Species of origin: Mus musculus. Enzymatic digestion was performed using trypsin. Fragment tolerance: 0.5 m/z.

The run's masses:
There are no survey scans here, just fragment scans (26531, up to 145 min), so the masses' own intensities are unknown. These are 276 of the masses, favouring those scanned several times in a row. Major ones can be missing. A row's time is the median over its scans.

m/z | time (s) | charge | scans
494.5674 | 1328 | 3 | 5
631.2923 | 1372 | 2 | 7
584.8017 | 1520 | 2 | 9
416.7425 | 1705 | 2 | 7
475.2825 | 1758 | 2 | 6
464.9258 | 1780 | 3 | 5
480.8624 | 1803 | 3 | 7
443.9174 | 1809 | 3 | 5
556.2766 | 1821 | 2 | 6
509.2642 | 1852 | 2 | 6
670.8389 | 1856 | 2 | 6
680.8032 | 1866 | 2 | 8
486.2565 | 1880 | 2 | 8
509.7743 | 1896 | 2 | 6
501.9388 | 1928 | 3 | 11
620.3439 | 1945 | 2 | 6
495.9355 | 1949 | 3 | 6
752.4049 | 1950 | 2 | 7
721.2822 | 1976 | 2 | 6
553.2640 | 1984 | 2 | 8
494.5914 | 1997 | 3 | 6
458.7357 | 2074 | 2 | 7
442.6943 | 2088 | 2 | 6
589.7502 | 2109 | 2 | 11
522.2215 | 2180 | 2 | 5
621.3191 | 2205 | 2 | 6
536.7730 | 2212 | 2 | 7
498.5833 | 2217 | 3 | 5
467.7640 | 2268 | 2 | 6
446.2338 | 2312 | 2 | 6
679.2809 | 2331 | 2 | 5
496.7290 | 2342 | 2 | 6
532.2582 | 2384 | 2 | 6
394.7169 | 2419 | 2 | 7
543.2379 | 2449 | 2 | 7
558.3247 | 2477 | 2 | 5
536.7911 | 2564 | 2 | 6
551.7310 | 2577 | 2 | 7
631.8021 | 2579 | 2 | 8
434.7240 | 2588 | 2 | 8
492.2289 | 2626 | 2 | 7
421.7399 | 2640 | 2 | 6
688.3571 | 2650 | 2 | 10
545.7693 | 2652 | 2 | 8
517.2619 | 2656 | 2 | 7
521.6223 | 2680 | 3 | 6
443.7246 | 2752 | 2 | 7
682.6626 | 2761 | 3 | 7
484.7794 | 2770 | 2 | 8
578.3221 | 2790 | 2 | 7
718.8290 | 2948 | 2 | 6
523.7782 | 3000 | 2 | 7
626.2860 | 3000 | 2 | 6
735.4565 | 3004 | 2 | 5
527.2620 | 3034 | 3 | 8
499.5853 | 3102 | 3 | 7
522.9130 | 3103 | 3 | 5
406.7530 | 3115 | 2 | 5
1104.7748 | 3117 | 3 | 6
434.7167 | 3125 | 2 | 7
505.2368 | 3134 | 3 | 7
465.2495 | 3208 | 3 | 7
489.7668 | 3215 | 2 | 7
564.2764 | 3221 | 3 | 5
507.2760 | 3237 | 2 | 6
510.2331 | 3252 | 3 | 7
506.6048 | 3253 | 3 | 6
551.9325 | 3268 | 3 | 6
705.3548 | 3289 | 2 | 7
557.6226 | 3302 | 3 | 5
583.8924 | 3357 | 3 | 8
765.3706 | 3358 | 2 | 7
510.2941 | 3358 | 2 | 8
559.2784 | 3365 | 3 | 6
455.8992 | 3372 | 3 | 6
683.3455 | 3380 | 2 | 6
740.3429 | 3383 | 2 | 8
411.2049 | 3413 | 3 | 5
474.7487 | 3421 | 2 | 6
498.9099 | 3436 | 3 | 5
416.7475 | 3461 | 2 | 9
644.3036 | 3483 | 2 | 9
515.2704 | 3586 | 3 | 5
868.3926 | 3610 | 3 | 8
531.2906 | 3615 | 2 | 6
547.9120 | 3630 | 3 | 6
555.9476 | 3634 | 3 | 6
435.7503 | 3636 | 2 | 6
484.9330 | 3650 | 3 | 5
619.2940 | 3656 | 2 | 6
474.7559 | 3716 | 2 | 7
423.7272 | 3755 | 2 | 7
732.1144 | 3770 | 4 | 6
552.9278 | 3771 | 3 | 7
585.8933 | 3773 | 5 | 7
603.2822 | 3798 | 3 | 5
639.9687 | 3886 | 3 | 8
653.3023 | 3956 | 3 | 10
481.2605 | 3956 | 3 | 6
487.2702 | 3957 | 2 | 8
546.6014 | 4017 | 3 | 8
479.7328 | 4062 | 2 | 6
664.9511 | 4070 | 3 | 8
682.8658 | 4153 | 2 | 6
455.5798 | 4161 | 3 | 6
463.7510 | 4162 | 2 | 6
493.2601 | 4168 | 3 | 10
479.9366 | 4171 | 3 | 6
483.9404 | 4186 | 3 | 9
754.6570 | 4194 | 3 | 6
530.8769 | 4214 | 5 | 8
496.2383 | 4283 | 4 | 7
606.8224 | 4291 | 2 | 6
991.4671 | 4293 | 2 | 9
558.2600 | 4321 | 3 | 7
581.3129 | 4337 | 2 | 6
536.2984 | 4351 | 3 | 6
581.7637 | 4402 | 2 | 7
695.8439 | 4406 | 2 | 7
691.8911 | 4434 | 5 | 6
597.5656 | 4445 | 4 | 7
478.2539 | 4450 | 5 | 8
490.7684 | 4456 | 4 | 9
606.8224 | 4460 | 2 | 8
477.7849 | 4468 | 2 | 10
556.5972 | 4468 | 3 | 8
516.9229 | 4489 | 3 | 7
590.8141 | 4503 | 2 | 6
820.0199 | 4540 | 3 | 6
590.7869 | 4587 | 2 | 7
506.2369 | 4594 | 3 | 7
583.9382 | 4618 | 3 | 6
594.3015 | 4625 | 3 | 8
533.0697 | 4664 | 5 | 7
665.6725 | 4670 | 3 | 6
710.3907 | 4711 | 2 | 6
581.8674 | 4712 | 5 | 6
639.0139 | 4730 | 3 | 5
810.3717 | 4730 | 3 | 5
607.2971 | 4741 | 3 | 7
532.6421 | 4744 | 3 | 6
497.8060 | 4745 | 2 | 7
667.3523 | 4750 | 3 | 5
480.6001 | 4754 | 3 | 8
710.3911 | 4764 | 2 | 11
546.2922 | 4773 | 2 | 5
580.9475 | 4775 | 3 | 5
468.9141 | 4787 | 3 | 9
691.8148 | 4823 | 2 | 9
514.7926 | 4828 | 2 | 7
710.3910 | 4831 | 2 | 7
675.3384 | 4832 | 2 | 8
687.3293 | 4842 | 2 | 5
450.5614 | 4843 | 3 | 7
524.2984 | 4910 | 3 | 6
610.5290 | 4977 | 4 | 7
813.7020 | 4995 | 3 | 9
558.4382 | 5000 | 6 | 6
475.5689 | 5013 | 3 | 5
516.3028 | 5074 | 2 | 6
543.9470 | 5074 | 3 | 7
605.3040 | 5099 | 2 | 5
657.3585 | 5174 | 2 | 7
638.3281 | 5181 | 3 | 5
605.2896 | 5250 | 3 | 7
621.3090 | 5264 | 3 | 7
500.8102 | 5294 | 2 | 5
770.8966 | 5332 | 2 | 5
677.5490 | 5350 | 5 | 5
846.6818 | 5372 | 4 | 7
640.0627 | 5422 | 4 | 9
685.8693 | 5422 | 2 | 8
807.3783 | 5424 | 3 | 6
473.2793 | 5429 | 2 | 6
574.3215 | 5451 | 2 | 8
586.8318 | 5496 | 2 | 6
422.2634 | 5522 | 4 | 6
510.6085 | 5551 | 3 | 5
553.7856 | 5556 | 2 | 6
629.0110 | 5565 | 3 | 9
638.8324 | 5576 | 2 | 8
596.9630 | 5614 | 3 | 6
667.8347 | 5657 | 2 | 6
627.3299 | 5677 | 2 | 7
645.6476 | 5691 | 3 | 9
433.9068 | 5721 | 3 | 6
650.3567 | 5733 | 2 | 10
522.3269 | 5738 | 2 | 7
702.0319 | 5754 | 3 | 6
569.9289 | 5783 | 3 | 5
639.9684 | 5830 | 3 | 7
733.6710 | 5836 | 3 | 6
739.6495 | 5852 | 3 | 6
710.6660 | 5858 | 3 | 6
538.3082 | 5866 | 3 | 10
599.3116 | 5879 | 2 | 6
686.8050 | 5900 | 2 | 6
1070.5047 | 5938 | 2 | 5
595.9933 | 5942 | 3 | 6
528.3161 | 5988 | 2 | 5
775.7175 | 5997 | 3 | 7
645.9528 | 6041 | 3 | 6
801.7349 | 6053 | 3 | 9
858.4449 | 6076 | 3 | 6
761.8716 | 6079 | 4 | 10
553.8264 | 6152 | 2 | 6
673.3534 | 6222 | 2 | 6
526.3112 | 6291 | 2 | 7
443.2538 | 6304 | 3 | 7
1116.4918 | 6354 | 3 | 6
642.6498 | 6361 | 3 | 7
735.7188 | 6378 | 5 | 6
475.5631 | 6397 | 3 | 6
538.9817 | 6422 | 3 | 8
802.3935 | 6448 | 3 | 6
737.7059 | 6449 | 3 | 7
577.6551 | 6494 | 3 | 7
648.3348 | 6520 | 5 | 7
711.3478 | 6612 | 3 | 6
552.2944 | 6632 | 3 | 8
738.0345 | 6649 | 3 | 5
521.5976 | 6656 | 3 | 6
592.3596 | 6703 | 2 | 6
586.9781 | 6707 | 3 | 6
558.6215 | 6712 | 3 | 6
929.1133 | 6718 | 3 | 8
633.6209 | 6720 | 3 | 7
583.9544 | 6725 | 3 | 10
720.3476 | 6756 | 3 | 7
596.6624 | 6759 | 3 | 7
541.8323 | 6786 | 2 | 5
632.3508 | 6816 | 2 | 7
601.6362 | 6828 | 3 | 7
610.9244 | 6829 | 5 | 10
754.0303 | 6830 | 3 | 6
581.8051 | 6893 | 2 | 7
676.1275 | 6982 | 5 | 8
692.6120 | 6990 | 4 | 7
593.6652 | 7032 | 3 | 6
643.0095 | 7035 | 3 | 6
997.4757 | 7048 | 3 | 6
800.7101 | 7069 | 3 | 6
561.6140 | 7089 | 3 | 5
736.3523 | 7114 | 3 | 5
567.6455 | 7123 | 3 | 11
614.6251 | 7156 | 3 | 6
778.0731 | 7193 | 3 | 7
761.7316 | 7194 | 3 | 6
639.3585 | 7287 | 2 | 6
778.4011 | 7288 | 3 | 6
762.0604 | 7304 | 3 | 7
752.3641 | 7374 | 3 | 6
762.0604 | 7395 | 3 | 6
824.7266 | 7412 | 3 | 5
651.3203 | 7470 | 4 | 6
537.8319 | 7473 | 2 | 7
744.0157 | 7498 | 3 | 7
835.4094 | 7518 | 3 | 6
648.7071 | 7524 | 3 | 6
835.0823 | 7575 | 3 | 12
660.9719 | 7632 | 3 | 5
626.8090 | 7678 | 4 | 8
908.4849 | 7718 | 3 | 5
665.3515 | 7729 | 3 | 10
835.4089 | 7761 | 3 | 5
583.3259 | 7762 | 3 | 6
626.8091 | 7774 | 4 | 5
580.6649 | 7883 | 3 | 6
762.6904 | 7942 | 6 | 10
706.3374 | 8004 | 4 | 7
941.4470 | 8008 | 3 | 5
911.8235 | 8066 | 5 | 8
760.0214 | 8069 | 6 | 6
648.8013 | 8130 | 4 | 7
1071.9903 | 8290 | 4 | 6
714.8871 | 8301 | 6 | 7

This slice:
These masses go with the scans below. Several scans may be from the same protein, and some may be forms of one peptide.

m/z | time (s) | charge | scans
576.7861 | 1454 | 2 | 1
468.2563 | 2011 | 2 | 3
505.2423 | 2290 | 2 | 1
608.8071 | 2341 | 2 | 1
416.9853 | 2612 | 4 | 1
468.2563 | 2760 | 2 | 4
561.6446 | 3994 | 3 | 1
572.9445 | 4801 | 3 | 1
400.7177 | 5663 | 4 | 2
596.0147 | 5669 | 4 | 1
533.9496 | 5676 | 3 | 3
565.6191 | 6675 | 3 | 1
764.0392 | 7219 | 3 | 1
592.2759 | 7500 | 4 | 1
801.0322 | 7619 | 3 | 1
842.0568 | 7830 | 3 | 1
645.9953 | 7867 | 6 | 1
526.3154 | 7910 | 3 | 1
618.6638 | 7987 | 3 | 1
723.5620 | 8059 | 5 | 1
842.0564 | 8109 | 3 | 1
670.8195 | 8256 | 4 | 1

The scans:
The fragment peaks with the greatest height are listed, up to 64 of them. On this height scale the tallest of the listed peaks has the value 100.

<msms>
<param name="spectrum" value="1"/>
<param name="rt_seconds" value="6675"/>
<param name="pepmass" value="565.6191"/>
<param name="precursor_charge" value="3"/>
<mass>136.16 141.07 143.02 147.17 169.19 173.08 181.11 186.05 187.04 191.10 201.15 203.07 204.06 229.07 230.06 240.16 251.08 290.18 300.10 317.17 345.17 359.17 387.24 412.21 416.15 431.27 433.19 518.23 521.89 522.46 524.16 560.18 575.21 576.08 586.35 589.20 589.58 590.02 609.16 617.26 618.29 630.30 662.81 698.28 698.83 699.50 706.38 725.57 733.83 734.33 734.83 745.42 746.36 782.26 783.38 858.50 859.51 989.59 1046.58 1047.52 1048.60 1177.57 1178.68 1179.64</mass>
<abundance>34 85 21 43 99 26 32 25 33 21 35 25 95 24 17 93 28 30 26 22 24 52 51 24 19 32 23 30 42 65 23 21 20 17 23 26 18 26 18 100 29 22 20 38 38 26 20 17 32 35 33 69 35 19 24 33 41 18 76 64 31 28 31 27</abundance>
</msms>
Candidate: MPAAFMGMLKGENLGK
Est. probability: 0.99
Also possible: none close
Identified fragments: y1 = 147.17 | y2-H2O or b4^2 = 186.05 | a2 = 201.15 | y2 = 204.06 | b2 = 229.07 | b3 = 300.10 | y3 = 317.17 | y4 = 431.27 | b5 = 518.23 | y10^2 = 524.16 | y11^2 = 589.20 | y6 = 617.26 | y6 iso1 = 618.29 | y12^2 = 662.81 | y13^2 = 698.28 | b7 = 706.38 | y14^2 = 734.33 | y7 = 745.42 | y15^2 = 782.26 | y8 = 858.50 | y9 = 989.59 | y10 = 1046.58 | y10 iso1 = 1047.52 | y11 = 1177.57

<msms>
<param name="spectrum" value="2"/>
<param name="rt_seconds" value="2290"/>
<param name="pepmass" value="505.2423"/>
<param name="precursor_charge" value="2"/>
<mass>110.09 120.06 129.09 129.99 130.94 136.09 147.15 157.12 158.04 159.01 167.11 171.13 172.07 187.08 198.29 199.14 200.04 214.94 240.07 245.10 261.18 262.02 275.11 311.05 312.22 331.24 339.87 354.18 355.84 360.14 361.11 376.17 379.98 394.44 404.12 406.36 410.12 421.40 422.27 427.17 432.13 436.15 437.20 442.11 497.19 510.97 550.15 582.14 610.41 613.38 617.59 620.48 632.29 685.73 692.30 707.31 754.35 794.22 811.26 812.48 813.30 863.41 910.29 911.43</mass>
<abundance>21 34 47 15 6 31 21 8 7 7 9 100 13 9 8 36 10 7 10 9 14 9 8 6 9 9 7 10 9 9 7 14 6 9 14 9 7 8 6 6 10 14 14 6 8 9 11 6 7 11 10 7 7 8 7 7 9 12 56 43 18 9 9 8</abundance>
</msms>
Candidate: VVGGFNC[Carbamidomethyl]EK
Est. probability: 0.99
Also possible: none close
Identified fragments: imm(F) = 120.06 | y1-H2O = 129.09 | y1 = 147.15 | a2 = 171.13 | b2 = 199.14 | y7^2 = 406.36 | y3 = 436.15 | y4 = 550.15 | y6 = 754.35 | y7 = 811.26 | b8 = 863.41 | y8 = 910.29

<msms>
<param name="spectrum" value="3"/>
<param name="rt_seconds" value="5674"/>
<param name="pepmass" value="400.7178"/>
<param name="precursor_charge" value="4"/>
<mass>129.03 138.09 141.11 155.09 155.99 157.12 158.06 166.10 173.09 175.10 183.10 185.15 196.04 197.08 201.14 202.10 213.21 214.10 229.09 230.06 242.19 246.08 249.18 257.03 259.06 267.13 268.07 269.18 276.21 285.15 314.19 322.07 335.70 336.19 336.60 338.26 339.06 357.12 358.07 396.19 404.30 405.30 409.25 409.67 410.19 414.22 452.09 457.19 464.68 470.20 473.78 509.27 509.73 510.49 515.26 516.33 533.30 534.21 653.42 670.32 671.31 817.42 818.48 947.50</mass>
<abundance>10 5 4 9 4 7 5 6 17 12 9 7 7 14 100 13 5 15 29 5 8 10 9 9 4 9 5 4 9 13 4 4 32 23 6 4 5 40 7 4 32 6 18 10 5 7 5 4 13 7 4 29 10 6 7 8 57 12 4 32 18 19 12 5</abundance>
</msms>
Candidate: DLQILAEFHEKTR
Est. probability: 0.99
Also possible: none close
Identified fragments: y1-H2O = 157.12 | y1 = 175.10 | a2 = 201.14 | b2 = 229.09 | y4^2 or y6-H2O^3 = 267.13 | y2 = 276.21 | y5^2 = 335.70 | b3-H2O = 339.06 | b3 = 357.12 | b3 iso1 = 358.07 | y3 = 404.30 | y3 iso1 = 405.30 | y6^2 = 409.25 | y7-H2O^2 = 464.68 | b4 = 470.20 | y7^2 = 473.78 | y8^2 = 509.27 | y4-H2O = 515.26 | y4-NH3 = 516.33 | y4 = 533.30 | y5 = 670.32 | y5 iso1 = 671.31 | y6 = 817.42 | y6 iso1 = 818.48

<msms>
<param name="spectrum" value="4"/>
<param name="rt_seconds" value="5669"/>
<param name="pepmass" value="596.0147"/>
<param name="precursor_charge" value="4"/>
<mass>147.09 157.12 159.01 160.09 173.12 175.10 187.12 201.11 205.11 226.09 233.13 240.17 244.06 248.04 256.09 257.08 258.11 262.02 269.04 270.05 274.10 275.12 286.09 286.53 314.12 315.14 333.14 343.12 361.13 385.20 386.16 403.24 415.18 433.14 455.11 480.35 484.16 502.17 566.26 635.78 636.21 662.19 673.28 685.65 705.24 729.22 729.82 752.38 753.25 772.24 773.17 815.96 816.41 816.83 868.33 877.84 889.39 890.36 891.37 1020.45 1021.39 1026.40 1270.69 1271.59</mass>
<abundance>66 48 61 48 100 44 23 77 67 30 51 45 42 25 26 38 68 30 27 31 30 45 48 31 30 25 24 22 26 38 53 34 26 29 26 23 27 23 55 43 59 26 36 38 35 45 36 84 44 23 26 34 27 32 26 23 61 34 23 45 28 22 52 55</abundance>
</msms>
Candidate: VTMTC[Carbamidomethyl]SASSSVSYMHWYQQK
Est. probability: 0.99
Also possible: none close
Identified fragments: y1 = 147.09 | imm(W) = 159.01 | a2 = 173.12 | b2 = 201.11 | y2 = 275.12 | b3-H2O = 314.12 | y3-H2O = 385.20 | y3 = 403.24 | b4-H2O = 415.18 | b4 = 433.14 | y4 = 566.26 | y9^2 = 635.78 | b6-H2O = 662.19 | y10^2 = 685.65 | y11^2 = 729.22 | y5 = 752.38 | y5 iso1 = 753.25 | y12^2 = 772.24 | y13^2 = 815.96 | y6 = 889.39 | y6 iso1 = 890.36 | y7 = 1020.45 | y7 iso1 = 1021.39 | y9 = 1270.69

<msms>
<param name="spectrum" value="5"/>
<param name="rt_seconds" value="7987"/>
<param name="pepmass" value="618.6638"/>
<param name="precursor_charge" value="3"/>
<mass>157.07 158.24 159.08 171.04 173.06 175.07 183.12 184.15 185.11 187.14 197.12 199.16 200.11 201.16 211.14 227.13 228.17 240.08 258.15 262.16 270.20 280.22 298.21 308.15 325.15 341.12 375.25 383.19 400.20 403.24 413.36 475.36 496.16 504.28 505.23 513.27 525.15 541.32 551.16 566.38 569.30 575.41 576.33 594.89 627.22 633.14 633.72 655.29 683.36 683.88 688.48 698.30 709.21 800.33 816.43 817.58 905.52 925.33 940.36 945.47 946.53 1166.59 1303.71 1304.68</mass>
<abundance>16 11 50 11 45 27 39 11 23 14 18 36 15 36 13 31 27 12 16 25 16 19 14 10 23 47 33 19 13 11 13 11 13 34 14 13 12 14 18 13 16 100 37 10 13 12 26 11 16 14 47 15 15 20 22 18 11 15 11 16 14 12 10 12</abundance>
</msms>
Candidate: ILNPLN[Deamidated]GWEQLAELSR
Est. probability: 0.95
Also possible: none close
Identified fragments: y1-H2O = 157.07 | imm(W) = 159.08 | y1 = 175.07 | a2 = 199.16 | b2 = 227.13 | y2 = 262.16 | b3 = 341.12 | y3 = 375.25 | y4 = 504.28 | y4 iso1 = 505.23 | y9^2 = 566.38 | y5 = 575.41 | y5 iso1 = 576.33 | y10^2 = 594.89 | y6 = 688.48 | y7 = 816.43 | y8 = 945.47 | b10 = 1166.59 | y11 = 1303.71

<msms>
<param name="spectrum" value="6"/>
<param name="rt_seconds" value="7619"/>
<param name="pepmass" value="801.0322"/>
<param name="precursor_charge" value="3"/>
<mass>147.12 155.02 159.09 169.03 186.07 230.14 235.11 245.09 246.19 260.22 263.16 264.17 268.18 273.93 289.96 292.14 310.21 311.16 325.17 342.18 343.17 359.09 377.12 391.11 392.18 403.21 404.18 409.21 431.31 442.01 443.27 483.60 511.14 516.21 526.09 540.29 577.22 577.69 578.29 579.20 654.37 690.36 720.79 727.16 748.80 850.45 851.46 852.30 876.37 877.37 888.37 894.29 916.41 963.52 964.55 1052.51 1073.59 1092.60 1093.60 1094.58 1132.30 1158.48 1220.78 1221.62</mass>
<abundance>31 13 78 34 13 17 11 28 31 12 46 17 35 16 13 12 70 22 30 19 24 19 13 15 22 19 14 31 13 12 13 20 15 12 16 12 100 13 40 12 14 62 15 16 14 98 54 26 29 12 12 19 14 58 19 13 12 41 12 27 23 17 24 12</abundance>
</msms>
Candidate: FDEC[Carbamidomethyl]PSGTWTQEIC[Carbamidomethyl]LPAVYK
Est. probability: 0.99
Also possible: none close
Identified fragments: y1 = 147.12 | imm(W) = 159.09 | a2 = 235.11 | b2-H2O = 245.09 | b2 = 263.16 | y2-H2O = 292.14 | y2 = 310.21 | b3 = 392.18 | y3 = 409.21 | y5 = 577.22 | y6 = 690.36 | y7 = 850.45 | y7 iso1 = 851.46 | b8-H2O = 876.37 | b8-H2O iso1 = 877.37 | b8 = 894.29 | y8 = 963.52 | y8 iso1 = 964.55 | y9 = 1092.60 | y9 iso1 = 1093.60 | y10 = 1220.78 | y10 iso1 = 1221.62

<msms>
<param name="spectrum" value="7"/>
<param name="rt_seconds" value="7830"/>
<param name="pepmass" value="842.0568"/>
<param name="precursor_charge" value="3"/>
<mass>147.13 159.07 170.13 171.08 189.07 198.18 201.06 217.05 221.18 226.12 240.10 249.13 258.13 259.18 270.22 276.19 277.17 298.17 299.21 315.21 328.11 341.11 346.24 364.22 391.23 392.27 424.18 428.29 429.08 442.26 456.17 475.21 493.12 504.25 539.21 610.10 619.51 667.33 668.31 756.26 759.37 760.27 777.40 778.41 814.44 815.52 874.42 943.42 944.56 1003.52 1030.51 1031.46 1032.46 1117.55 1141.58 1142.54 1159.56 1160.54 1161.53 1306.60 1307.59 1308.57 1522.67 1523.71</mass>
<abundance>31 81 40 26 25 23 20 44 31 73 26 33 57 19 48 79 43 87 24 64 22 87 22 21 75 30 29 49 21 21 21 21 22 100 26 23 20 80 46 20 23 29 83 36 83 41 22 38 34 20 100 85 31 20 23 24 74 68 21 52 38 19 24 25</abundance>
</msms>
Candidate: WKISFDPQDTFESEFYLDEK
Est. probability: 0.99
Also possible: none close
Identified fragments: y1 = 147.13 | imm(W) = 159.07 | b4^2 or y2-H2O = 258.13 | y2 = 276.19 | b2-NH3 = 298.17 | b2 = 315.21 | y3 = 391.23 | b3 = 428.29 | y4 = 504.25 | b10^2 = 610.10 | y5 = 667.33 | y5 iso1 = 668.31 | b6-H2O = 759.37 | b6 = 777.40 | b6 iso1 = 778.41 | y6 = 814.44 | y6 iso1 = 815.52 | b7 or y14^2 = 874.42 | y7 = 943.42 | y8 = 1030.51 | b9 = 1117.55 | y9-H2O = 1141.58 | y9-NH3 = 1142.54 | y9 = 1159.56 | y9 iso1 = 1160.54 | y10 = 1306.60 | y10 iso1 = 1307.59 | y12 = 1522.67 | y12 iso1 = 1523.71

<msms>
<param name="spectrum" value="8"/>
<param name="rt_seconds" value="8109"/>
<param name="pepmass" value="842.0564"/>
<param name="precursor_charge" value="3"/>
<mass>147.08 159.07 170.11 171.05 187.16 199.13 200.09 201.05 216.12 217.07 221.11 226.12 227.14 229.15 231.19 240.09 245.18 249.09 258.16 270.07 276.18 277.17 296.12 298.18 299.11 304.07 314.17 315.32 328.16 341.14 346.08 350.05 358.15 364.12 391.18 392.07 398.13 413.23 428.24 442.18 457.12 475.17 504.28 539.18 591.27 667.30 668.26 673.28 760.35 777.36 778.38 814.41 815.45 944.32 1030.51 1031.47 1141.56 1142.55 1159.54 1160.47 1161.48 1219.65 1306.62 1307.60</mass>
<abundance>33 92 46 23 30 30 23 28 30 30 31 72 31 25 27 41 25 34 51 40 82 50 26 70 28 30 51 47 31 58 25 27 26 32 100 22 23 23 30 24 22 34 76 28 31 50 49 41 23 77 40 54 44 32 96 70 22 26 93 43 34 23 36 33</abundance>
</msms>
The same precursor as scan 7, but 5 min later. Recurring here: scan 7's y2, y3, y4, y5, y6, y8, y9 and y10.
Candidate: WKISFDPQDTFESEFYLDEK
Est. probability: 0.99
Also possible: none close
Identified fragments: y1 = 147.08 | imm(W) = 159.07 | b4^2 or y2-H2O = 258.16 | y2 = 276.18 | b2-NH3 = 298.18 | y3 = 391.18 | y3 iso1 = 392.07 | b3 = 428.24 | y4 = 504.28 | y5 = 667.30 | b6-NH3 = 760.35 | b6 = 777.36 | b6 iso1 = 778.38 | y6 = 814.41 | y8 = 1030.51 | y8 iso1 = 1031.47 | y9-H2O = 1141.56 | y9-NH3 = 1142.55 | y9 = 1159.54 | y9 iso1 = 1160.47 | y10 = 1306.62 | y10 iso1 = 1307.60

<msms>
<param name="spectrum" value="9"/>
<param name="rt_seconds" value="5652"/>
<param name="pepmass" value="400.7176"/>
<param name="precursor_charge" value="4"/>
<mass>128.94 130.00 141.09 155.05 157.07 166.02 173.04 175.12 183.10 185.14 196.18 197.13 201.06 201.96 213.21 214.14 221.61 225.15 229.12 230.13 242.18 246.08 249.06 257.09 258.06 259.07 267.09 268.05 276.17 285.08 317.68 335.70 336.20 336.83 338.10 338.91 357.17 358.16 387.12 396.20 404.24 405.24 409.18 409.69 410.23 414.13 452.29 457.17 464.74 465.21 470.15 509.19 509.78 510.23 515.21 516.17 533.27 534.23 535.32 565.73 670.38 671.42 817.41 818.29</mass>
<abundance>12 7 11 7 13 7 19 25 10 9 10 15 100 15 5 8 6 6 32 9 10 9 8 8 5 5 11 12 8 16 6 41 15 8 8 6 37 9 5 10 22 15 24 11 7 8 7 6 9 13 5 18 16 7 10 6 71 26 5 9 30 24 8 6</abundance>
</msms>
The same precursor as scan 3 and at about the same time. Shared peaks include scan 3's y2, y3, y4, y5, y5^2, y6, y6^2 and y8^2.
Candidate: DLQILAEFHEKTR
Est. probability: 0.99
Also possible: none close
Identified fragments: y1-H2O = 157.07 | y1 = 175.12 | a2 = 201.06 | b2 = 229.12 | y2 = 276.17 | y5^2 = 335.70 | b3 = 357.17 | b3 iso1 = 358.16 | prec-H2O^4 = 396.20 | y3 = 404.24 | y6^2 = 409.18 | b4-H2O = 452.29 | y8^2 = 509.19 | y4 = 533.27 | y9^2 = 565.73 | y5 = 670.38 | y6 = 817.41

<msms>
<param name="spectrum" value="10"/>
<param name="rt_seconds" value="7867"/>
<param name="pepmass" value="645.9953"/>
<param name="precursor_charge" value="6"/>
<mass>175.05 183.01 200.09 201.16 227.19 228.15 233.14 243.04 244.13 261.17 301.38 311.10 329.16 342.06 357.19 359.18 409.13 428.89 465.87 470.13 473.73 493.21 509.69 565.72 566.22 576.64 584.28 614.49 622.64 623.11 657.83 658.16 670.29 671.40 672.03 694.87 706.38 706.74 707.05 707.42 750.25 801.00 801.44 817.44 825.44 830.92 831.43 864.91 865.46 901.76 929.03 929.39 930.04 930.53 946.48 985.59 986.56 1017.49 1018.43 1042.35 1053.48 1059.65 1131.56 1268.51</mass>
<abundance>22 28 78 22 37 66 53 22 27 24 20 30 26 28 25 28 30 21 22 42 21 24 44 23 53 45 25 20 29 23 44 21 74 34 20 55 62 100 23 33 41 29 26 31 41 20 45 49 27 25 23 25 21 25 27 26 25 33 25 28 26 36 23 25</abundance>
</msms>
Compared with scan 3, this peptide measures about 2271.09 Da heavier. The peaks in common include scan 3's y1, y6 and y7^2.
Candidate: LSQPEDQDQINIGNAMFIEKDLQILAEFHEKTR
Est. probability: 0.99
Also possible: none close
Identified fragments: y1 = 175.05 | b2-H2O = 183.01 | b3-H2O = 311.10 | b3 = 329.16 | y6^2 or b4-NH3 = 409.13 | y7^2 = 473.73 | y9^2 = 565.72 | y10^2 = 622.64 | y5 or b6 = 670.29 | y17^3 = 706.74 | y18^3 = 750.25 | y6 = 817.44 | y21^3 = 830.92 | y15^2 = 929.03 | y7 = 946.48 | y16^2 = 985.59 | y8 = 1017.49 | y8 iso1 = 1018.43 | b11 = 1268.51

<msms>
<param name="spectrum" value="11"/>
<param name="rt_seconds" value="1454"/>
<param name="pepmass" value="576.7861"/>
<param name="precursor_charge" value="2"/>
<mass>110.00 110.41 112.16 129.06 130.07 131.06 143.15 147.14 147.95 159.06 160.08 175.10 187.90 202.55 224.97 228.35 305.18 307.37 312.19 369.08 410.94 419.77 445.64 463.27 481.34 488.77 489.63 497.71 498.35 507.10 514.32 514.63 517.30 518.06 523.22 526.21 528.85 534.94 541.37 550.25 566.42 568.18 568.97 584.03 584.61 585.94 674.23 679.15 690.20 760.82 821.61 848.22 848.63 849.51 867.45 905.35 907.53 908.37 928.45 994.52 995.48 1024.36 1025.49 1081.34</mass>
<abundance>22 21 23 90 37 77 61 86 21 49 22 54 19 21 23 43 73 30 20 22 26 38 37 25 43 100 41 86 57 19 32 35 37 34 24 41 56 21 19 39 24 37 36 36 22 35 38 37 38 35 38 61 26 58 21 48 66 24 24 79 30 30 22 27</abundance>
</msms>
Candidate: ASSSFRPN[Deamidated]GTK
Est. probability: 0.98
Also possible: none close
Identified fragments: y1-H2O = 129.06 | a2 = 131.06 | y1 = 147.14 | b2 = 159.06 | y3 = 305.18 | y7^2 = 410.94 | y9^2 = 497.71 | y5 = 517.30 | y10^2 = 541.37 | b9 = 905.35 | y8 = 907.53 | y8 iso1 = 908.37 | y9 = 994.52 | y9 iso1 = 995.48

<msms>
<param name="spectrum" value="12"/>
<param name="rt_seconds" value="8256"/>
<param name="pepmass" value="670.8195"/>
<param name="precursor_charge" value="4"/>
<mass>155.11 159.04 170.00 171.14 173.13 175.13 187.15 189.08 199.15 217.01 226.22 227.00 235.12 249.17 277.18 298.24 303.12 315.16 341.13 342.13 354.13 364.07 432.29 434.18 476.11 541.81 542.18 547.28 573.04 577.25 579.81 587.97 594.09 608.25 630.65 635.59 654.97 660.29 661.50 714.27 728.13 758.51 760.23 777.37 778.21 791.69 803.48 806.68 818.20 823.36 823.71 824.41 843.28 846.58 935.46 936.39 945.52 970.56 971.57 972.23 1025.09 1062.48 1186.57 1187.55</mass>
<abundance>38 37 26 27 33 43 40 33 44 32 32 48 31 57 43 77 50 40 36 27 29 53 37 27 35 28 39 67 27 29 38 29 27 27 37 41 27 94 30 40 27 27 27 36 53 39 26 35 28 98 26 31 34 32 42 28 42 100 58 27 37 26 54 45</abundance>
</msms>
Compared with scan 7, this peptide measures about 156.10 Da heavier. Shared peaks include that scan's b2 and b6. Shifted by that mass: scan 7's y1 to 303.12 (y2 here), y2 to 432.29 (y3 here), y3 to 547.28 (y4 here), y4 to 660.29 (y5 here), y5 to 823.36 (y6 here).
Candidate: WKISFDPQDTFESEFYLDEKR
Est. probability: 0.99
Also possible: none close
Identified fragments: imm(W) = 159.04 | y1 = 175.13 | y2 = 303.12 | b2 = 315.16 | y3 = 432.29 | y4 = 547.28 | y9^2 = 594.09 | y15^3 = 635.59 | y5 = 660.29 | b6 = 777.37 | b13^2 = 791.69 | y6 = 823.36 | y7 = 970.56 | y7 iso1 = 971.57 | y9 = 1186.57 | y9 iso1 = 1187.55

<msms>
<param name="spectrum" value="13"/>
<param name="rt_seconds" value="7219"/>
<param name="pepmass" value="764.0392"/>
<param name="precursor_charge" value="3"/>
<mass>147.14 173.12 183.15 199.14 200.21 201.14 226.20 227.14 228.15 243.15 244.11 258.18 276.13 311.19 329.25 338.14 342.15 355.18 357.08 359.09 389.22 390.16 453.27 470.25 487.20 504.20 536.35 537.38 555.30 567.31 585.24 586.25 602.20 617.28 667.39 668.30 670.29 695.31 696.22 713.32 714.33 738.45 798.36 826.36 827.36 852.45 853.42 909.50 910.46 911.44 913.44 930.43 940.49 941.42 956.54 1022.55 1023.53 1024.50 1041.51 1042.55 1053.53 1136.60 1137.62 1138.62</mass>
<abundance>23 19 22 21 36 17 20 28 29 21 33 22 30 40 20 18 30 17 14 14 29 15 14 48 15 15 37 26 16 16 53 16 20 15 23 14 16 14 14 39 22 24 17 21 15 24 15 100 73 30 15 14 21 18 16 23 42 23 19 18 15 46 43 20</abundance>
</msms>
Candidate: LSQPEDQDQINIGNAMFIEK
Est. probability: 0.99
Also possible: none close
Identified fragments: y1 = 147.14 | a2 = 173.12 | b2-H2O = 183.15 | y2-H2O = 258.18 | y2 = 276.13 | b3-H2O = 311.19 | b3 = 329.25 | y3 = 389.22 | y4 = 536.35 | b5 = 555.30 | y5 = 667.39 | b6 = 670.29 | y6 = 738.45 | b7 = 798.36 | y7 = 852.45 | y7 iso1 = 853.42 | y8 = 909.50 | y8 iso1 = 910.46 | b8 = 913.44 | y9 = 1022.55 | b9-H2O = 1023.53 | b9-H2O iso1 = 1024.50 | b9 = 1041.51 | y10 = 1136.60

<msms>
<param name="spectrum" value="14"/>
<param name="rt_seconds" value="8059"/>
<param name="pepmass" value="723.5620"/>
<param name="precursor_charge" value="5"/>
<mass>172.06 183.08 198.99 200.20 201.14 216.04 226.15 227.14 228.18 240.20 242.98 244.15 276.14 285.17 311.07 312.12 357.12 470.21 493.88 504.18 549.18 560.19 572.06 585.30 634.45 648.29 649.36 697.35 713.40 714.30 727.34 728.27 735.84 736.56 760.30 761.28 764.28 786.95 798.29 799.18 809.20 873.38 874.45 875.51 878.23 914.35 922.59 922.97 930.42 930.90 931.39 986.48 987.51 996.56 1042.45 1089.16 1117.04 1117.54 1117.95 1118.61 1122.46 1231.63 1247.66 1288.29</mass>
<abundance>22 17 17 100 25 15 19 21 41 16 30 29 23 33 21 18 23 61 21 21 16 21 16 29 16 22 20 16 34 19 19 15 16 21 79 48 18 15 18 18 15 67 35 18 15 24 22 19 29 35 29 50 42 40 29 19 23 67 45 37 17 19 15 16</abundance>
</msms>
Against scan 10, the neutral mass is about 257.15 Da lighter. Shifted by that mass, divided by the ion's charge: scan 10's y6 to 560.19 (y4 here), y8 to 760.30 (y6 here), y10^2 to 493.88 (y8^2 here).
Candidate: LSQPEDQDQINIGNAMFIEKDLQILAEFHEK
Est. probability: 0.90
Also possible: none close
Identified fragments: b2-H2O = 183.08 | y2 = 276.14 | b3-H2O = 311.07 | y8^2 = 493.88 | y4 = 560.19 | y12^2 = 735.84 | y6 = 760.30 | y6 iso1 = 761.28 | b7 = 798.29 | y7 = 873.38 | y7 iso1 = 874.45 | b16^2 = 878.23 | y15^2 = 930.90 | y8 = 986.48 | y19^2 = 1117.54

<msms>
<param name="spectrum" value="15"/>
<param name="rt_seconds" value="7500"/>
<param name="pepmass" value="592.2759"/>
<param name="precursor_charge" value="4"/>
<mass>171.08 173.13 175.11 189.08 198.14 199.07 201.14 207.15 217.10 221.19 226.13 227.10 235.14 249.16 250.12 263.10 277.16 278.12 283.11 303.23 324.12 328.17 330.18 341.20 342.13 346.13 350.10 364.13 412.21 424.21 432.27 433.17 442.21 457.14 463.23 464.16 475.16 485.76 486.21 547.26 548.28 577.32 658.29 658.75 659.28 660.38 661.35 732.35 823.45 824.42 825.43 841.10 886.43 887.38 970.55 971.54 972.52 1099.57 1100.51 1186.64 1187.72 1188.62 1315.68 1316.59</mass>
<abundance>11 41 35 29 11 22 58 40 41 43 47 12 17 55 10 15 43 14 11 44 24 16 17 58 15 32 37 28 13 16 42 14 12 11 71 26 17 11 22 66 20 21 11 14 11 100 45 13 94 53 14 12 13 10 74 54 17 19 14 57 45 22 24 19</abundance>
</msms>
Against scan 12, this peptide measures about 314.17 Da lighter. Recurring here: that scan's y1, y2, y3, y4, y5, y6, y7 and y9. Shifted by that mass: that scan's b6 to 463.23 (b4 here).
Candidate: ISFDPQDTFESEFYLDEKR
Est. probability: 0.99
Also possible: none close
Identified fragments: a2 = 173.13 | y1 = 175.11 | b2 = 201.14 | y2 = 303.23 | b3-H2O = 330.18 | y6^2 = 412.21 | y3 = 432.27 | y3 iso1 = 433.17 | b4 = 463.23 | b4 iso1 = 464.16 | y7^2 = 485.76 | y4 = 547.26 | y4 iso1 = 548.28 | y10^2 = 658.75 | y5 = 660.38 | y5 iso1 = 661.35 | y6 = 823.45 | y6 iso1 = 824.42 | b8-H2O = 886.43 | y7 = 970.55 | y7 iso1 = 971.54 | y8 = 1099.57 | y8 iso1 = 1100.51 | y9 = 1186.64 | y9 iso1 = 1187.72 | y10 = 1315.68 | y10 iso1 = 1316.59

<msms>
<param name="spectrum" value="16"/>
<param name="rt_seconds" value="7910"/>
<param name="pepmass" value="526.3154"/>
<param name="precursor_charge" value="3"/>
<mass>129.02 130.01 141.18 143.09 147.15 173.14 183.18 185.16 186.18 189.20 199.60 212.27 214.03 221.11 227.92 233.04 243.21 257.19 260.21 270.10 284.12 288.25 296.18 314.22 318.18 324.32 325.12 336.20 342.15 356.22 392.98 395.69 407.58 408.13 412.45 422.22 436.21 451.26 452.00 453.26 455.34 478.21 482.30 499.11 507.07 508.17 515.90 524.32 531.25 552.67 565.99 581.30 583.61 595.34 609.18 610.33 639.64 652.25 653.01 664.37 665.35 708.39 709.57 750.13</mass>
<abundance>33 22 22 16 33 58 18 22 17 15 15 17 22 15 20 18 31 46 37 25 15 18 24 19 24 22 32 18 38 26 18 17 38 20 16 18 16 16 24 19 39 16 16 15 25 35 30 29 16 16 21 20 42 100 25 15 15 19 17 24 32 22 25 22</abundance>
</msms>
Candidate: LNQVLLTSISTFIK
Est. probability: 0.99
Also possible: none close
Identified fragments: y1 = 147.15 | y2-NH3 = 243.21 | y2 = 260.21 | b3 = 356.22 | b4 = 455.34 | y4 = 508.17 | y5 = 595.34 | y6 = 708.39

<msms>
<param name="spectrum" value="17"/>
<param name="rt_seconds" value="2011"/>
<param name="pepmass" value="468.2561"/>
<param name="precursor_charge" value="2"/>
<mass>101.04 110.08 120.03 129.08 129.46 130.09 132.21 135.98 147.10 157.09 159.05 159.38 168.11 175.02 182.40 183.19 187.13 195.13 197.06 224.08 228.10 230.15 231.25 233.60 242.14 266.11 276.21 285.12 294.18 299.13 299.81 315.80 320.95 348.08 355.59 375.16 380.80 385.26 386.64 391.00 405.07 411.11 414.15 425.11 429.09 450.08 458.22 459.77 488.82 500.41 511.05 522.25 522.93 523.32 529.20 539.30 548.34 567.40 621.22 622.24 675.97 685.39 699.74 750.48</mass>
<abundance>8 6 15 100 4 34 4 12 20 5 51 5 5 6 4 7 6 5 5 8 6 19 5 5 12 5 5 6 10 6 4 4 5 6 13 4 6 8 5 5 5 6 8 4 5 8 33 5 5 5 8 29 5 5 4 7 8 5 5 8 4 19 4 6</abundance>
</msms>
Candidate: SVKVPMM[Oxidation]K
Est. probability: 0.95
Also possible: none close
Identified fragments: y1-H2O = 129.08 | y1 = 147.10 | a2 = 159.05 | b2 = 187.13 | y2-H2O = 276.21 | y2 = 294.18 | b4 = 414.15 | y3 = 425.11 | y4 = 522.25 | y5 = 621.22

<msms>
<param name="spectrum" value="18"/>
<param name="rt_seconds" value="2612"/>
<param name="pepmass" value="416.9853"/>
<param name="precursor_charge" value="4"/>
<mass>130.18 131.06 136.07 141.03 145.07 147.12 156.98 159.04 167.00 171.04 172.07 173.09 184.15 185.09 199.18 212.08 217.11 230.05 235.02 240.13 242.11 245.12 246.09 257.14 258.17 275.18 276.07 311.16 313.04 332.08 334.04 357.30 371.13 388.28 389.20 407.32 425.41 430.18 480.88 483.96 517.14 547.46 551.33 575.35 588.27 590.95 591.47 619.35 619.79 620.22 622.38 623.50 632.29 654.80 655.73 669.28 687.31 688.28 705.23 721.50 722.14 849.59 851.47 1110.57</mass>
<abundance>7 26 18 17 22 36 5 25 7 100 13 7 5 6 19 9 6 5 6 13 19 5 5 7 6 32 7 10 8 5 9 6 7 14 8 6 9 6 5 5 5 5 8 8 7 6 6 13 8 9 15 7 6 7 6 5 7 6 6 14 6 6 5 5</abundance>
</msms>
Candidate: VVGTAGSDEKVAYLKK
Est. probability: 0.99
Also possible: none close
Identified fragments: imm(Y) = 136.07 | y1 = 147.12 | a2 = 171.04 | b2 = 199.18 | y2 = 275.18 | b4 = 357.30 | y3 = 388.28 | y7^2 = 425.41 | y9^2 = 547.46 | y4 = 551.33 | y10^2 = 590.95 | y11^2 = 619.35 | y5 = 622.38 | y5 iso1 = 623.50 | y12^2 = 654.80 | b8-H2O = 669.28 | b8 = 687.31 | y6 = 721.50 | y7 = 849.59

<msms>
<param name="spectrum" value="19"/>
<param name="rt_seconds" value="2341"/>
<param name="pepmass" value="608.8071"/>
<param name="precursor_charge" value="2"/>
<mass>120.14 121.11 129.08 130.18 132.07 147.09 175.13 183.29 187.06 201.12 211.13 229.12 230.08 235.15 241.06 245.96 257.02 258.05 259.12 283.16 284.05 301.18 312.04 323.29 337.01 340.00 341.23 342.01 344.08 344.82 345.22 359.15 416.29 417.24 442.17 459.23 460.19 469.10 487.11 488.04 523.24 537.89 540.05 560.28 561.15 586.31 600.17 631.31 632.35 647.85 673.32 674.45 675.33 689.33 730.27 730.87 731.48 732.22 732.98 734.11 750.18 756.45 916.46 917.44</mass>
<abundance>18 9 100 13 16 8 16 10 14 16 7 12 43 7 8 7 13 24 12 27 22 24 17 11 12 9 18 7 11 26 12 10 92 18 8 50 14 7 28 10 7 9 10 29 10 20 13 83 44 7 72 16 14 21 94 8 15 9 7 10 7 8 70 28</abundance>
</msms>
Candidate: no peptide assigned

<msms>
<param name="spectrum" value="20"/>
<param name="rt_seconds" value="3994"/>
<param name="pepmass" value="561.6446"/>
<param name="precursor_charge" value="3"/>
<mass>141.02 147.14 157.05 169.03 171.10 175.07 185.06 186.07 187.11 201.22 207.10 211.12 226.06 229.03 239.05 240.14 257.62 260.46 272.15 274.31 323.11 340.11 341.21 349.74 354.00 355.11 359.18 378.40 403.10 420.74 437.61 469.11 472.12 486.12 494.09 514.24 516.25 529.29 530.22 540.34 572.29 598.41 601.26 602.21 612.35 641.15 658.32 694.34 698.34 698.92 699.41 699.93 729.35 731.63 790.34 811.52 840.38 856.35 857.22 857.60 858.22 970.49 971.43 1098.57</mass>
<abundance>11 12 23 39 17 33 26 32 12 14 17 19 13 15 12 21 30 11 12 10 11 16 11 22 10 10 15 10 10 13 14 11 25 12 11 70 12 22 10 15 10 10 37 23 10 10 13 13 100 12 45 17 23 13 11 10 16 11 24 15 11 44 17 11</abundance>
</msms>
Candidate: GQTAVQKLQAEGLSPR
Est. probability: 0.99
Also possible: none close
Identified fragments: y1-H2O = 157.05 | b2-NH3 = 169.03 | y1 = 175.07 | b2 = 186.07 | y2 = 272.15 | b4-H2O = 340.11 | y3 = 359.18 | y4 = 472.12 | y5 = 529.29 | y5 iso1 = 530.22 | y6 = 658.32 | y13^2 = 698.92 | y7 = 729.35 | y8-NH3 = 840.38 | y9 = 970.49 | y9 iso1 = 971.43 | y10 = 1098.57

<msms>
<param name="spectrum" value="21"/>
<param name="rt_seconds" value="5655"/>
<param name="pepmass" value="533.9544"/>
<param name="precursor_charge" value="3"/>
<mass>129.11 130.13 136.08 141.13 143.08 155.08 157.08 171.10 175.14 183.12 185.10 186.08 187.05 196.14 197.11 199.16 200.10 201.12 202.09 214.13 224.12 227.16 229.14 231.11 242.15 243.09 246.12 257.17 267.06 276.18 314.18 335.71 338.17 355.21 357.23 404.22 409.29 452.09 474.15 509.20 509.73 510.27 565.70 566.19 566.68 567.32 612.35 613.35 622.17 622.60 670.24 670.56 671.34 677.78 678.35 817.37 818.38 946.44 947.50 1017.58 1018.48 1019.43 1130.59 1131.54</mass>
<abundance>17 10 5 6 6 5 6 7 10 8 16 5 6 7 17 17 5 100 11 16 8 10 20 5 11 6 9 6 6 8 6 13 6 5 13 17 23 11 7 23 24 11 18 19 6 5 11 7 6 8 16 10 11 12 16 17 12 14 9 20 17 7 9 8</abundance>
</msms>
The same neutral mass as scan 9, at another charge and at about the same time. The peaks in common include scan 9's y1, y2, y3, y5, y5^2, y6, y6^2 and y9^2.
Candidate: DLQILAEFHEKTR
Est. probability: 0.99
Also possible: none close
Identified fragments: y1-H2O = 157.08 | y1 = 175.14 | a2 = 201.12 | b2 = 229.14 | y2 = 276.18 | y5^2 = 335.71 | b3 = 357.23 | y3 = 404.22 | y6^2 = 409.29 | y8^2 = 509.73 | y9^2 = 565.70 | y10^2 = 622.60 | y5 = 670.24 | y6 = 817.37 | y6 iso1 = 818.38 | y7 = 946.44 | y7 iso1 = 947.50 | y8 = 1017.58 | y9 = 1130.59

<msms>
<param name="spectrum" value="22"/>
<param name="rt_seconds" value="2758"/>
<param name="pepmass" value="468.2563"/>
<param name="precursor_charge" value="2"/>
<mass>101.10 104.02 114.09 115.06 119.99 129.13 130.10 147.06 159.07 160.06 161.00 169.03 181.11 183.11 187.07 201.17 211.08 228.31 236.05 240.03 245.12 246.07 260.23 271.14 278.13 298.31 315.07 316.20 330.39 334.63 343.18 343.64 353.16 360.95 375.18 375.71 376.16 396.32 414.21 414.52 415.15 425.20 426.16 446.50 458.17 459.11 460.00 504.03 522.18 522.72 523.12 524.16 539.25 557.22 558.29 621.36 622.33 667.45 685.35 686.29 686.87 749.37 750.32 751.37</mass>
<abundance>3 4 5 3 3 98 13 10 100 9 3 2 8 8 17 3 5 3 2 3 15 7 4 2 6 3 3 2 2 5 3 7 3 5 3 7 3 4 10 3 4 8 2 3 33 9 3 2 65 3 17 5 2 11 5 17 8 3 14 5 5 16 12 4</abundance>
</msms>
Same precursor as scan 17, but 12 min later. A modification may sit on another residue here, which would move the fragments between the two sites. Shared peaks include scan 17's b2, b4, y1, y3, y4 and y5.
Candidate: SVKVPM[Oxidation]MK
Est. probability: 0.98
Also possible: none close
Identified fragments: imm(M) = 104.02 | y1-H2O = 129.13 | y1 = 147.06 | a2 = 159.07 | b2-H2O = 169.03 | b2 = 187.07 | y2 = 278.13 | b4-H2O = 396.32 | b4 = 414.21 | y3 = 425.20 | y3 iso1 = 426.16 | y4 = 522.18 | y5 = 621.36 | y5 iso1 = 622.33 | y6 = 749.37

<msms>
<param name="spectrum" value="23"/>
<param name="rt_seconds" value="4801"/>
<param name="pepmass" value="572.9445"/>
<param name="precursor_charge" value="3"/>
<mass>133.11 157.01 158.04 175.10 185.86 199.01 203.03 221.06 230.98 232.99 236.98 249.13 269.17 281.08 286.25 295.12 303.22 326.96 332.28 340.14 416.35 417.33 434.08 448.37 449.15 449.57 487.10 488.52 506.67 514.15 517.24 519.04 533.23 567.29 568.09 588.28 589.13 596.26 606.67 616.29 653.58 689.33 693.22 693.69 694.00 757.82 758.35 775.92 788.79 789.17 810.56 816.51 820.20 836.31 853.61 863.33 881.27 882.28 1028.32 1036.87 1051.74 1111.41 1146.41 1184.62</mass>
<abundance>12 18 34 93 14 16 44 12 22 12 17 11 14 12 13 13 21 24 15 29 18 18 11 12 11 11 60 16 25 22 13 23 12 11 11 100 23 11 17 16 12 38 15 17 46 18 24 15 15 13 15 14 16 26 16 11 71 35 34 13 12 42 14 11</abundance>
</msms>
Candidate: SDEYRTEFTTALQR
Est. probability: 0.99
Also possible: none close
Identified fragments: y1-H2O = 157.01 | y1-NH3 = 158.04 | y1 = 175.10 | b2 = 203.03 | y2 = 303.22 | y3 = 416.35 | y4 = 487.10 | y5 = 588.28 | y5 iso1 = 589.13 | b10-H2O^2 = 606.67 | y6 = 689.33 | y11^2 = 693.22 | y12^2 = 758.35 | y7 = 836.31 | b7-H2O = 863.33 | b7 = 881.27 | b7 iso1 = 882.28 | b8 = 1028.32 | b9-H2O = 1111.41

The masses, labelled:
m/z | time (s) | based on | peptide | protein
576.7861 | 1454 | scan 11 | ASSSFRPN[Deamidated]GTK | Napsa
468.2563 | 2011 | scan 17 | SVKVPMM[Oxidation]K | Serpina3m (or a close relative)
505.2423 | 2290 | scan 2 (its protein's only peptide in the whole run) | VVGGFNC[Carbamidomethyl]EK | Klk1b8 (or a close relative) (rests on one peptide)
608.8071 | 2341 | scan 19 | no label | -
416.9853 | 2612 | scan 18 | VVGTAGSDEKVAYLKK | Ptgr1
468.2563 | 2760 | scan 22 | SVKVPM[Oxidation]MK | Serpina3m (or a close relative)
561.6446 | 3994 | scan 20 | GQTAVQKLQAEGLSPR | Cbr1
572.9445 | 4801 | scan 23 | SDEYRTEFTTALQR | Met
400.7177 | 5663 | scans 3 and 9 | DLQILAEFHEKTR | Serpina3m (or a close relative)
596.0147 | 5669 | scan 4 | VTMTC[Carbamidomethyl]SASSSVSYMHWYQQK | Ig kappa chain V-VI region NQ2-48.2.2 (P04941)
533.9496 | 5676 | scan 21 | DLQILAEFHEKTR | Serpina3m (or a close relative)
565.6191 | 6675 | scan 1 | MPAAFMGMLKGENLGK | Ptgr1
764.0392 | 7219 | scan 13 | LSQPEDQDQINIGNAMFIEK | Serpina3m (or a close relative)
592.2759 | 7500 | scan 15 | ISFDPQDTFESEFYLDEKR | Serpina3m (or a close relative)
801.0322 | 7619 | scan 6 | FDEC[Carbamidomethyl]PSGTWTQEIC[Carbamidomethyl]LPAVYK | Met
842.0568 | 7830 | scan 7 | WKISFDPQDTFESEFYLDEK | Serpina3m (or a close relative)
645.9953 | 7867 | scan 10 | LSQPEDQDQINIGNAMFIEKDLQILAEFHEKTR | Serpina3m (or a close relative)
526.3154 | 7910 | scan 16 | LNQVLLTSISTFIK | Met
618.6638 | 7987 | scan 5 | ILNPLN[Deamidated]GWEQLAELSR | Napsa
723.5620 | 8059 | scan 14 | LSQPEDQDQINIGNAMFIEKDLQILAEFHEK | Serpina3m (or a close relative)
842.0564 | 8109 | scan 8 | WKISFDPQDTFESEFYLDEK | Serpina3m (or a close relative)
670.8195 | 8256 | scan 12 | WKISFDPQDTFESEFYLDEKR | Serpina3m (or a close relative)

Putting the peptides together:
- Scans 1 and 18: 2 peptides of Prostaglandin reductase 1 (Ptgr1, Q91YR9). These scans cover residues 169-184 and 309-324 of its 329 residues.
- Scans 3, 7, 8, 9, 10, 12, 13, 14, 15, 17, 21 and 22: 8 peptides of Serine protease inhibitor A3M (Serpina3m, Q03734). These scans cover residues 124-156 and 215-243 of its 418 residues. Each could also come from a close relative.
- Scans 5 and 11: 2 peptides of Napsin-A (Napsa, O09043). These scans cover residues 37-52 and 121-131 of its 419 residues.
- Scans 6, 16 and 23: 3 peptides of Hepatocyte growth factor receptor (Met, P16056). These scans cover residues 412-425, 433-446 and 547-566 of its 1379 residues.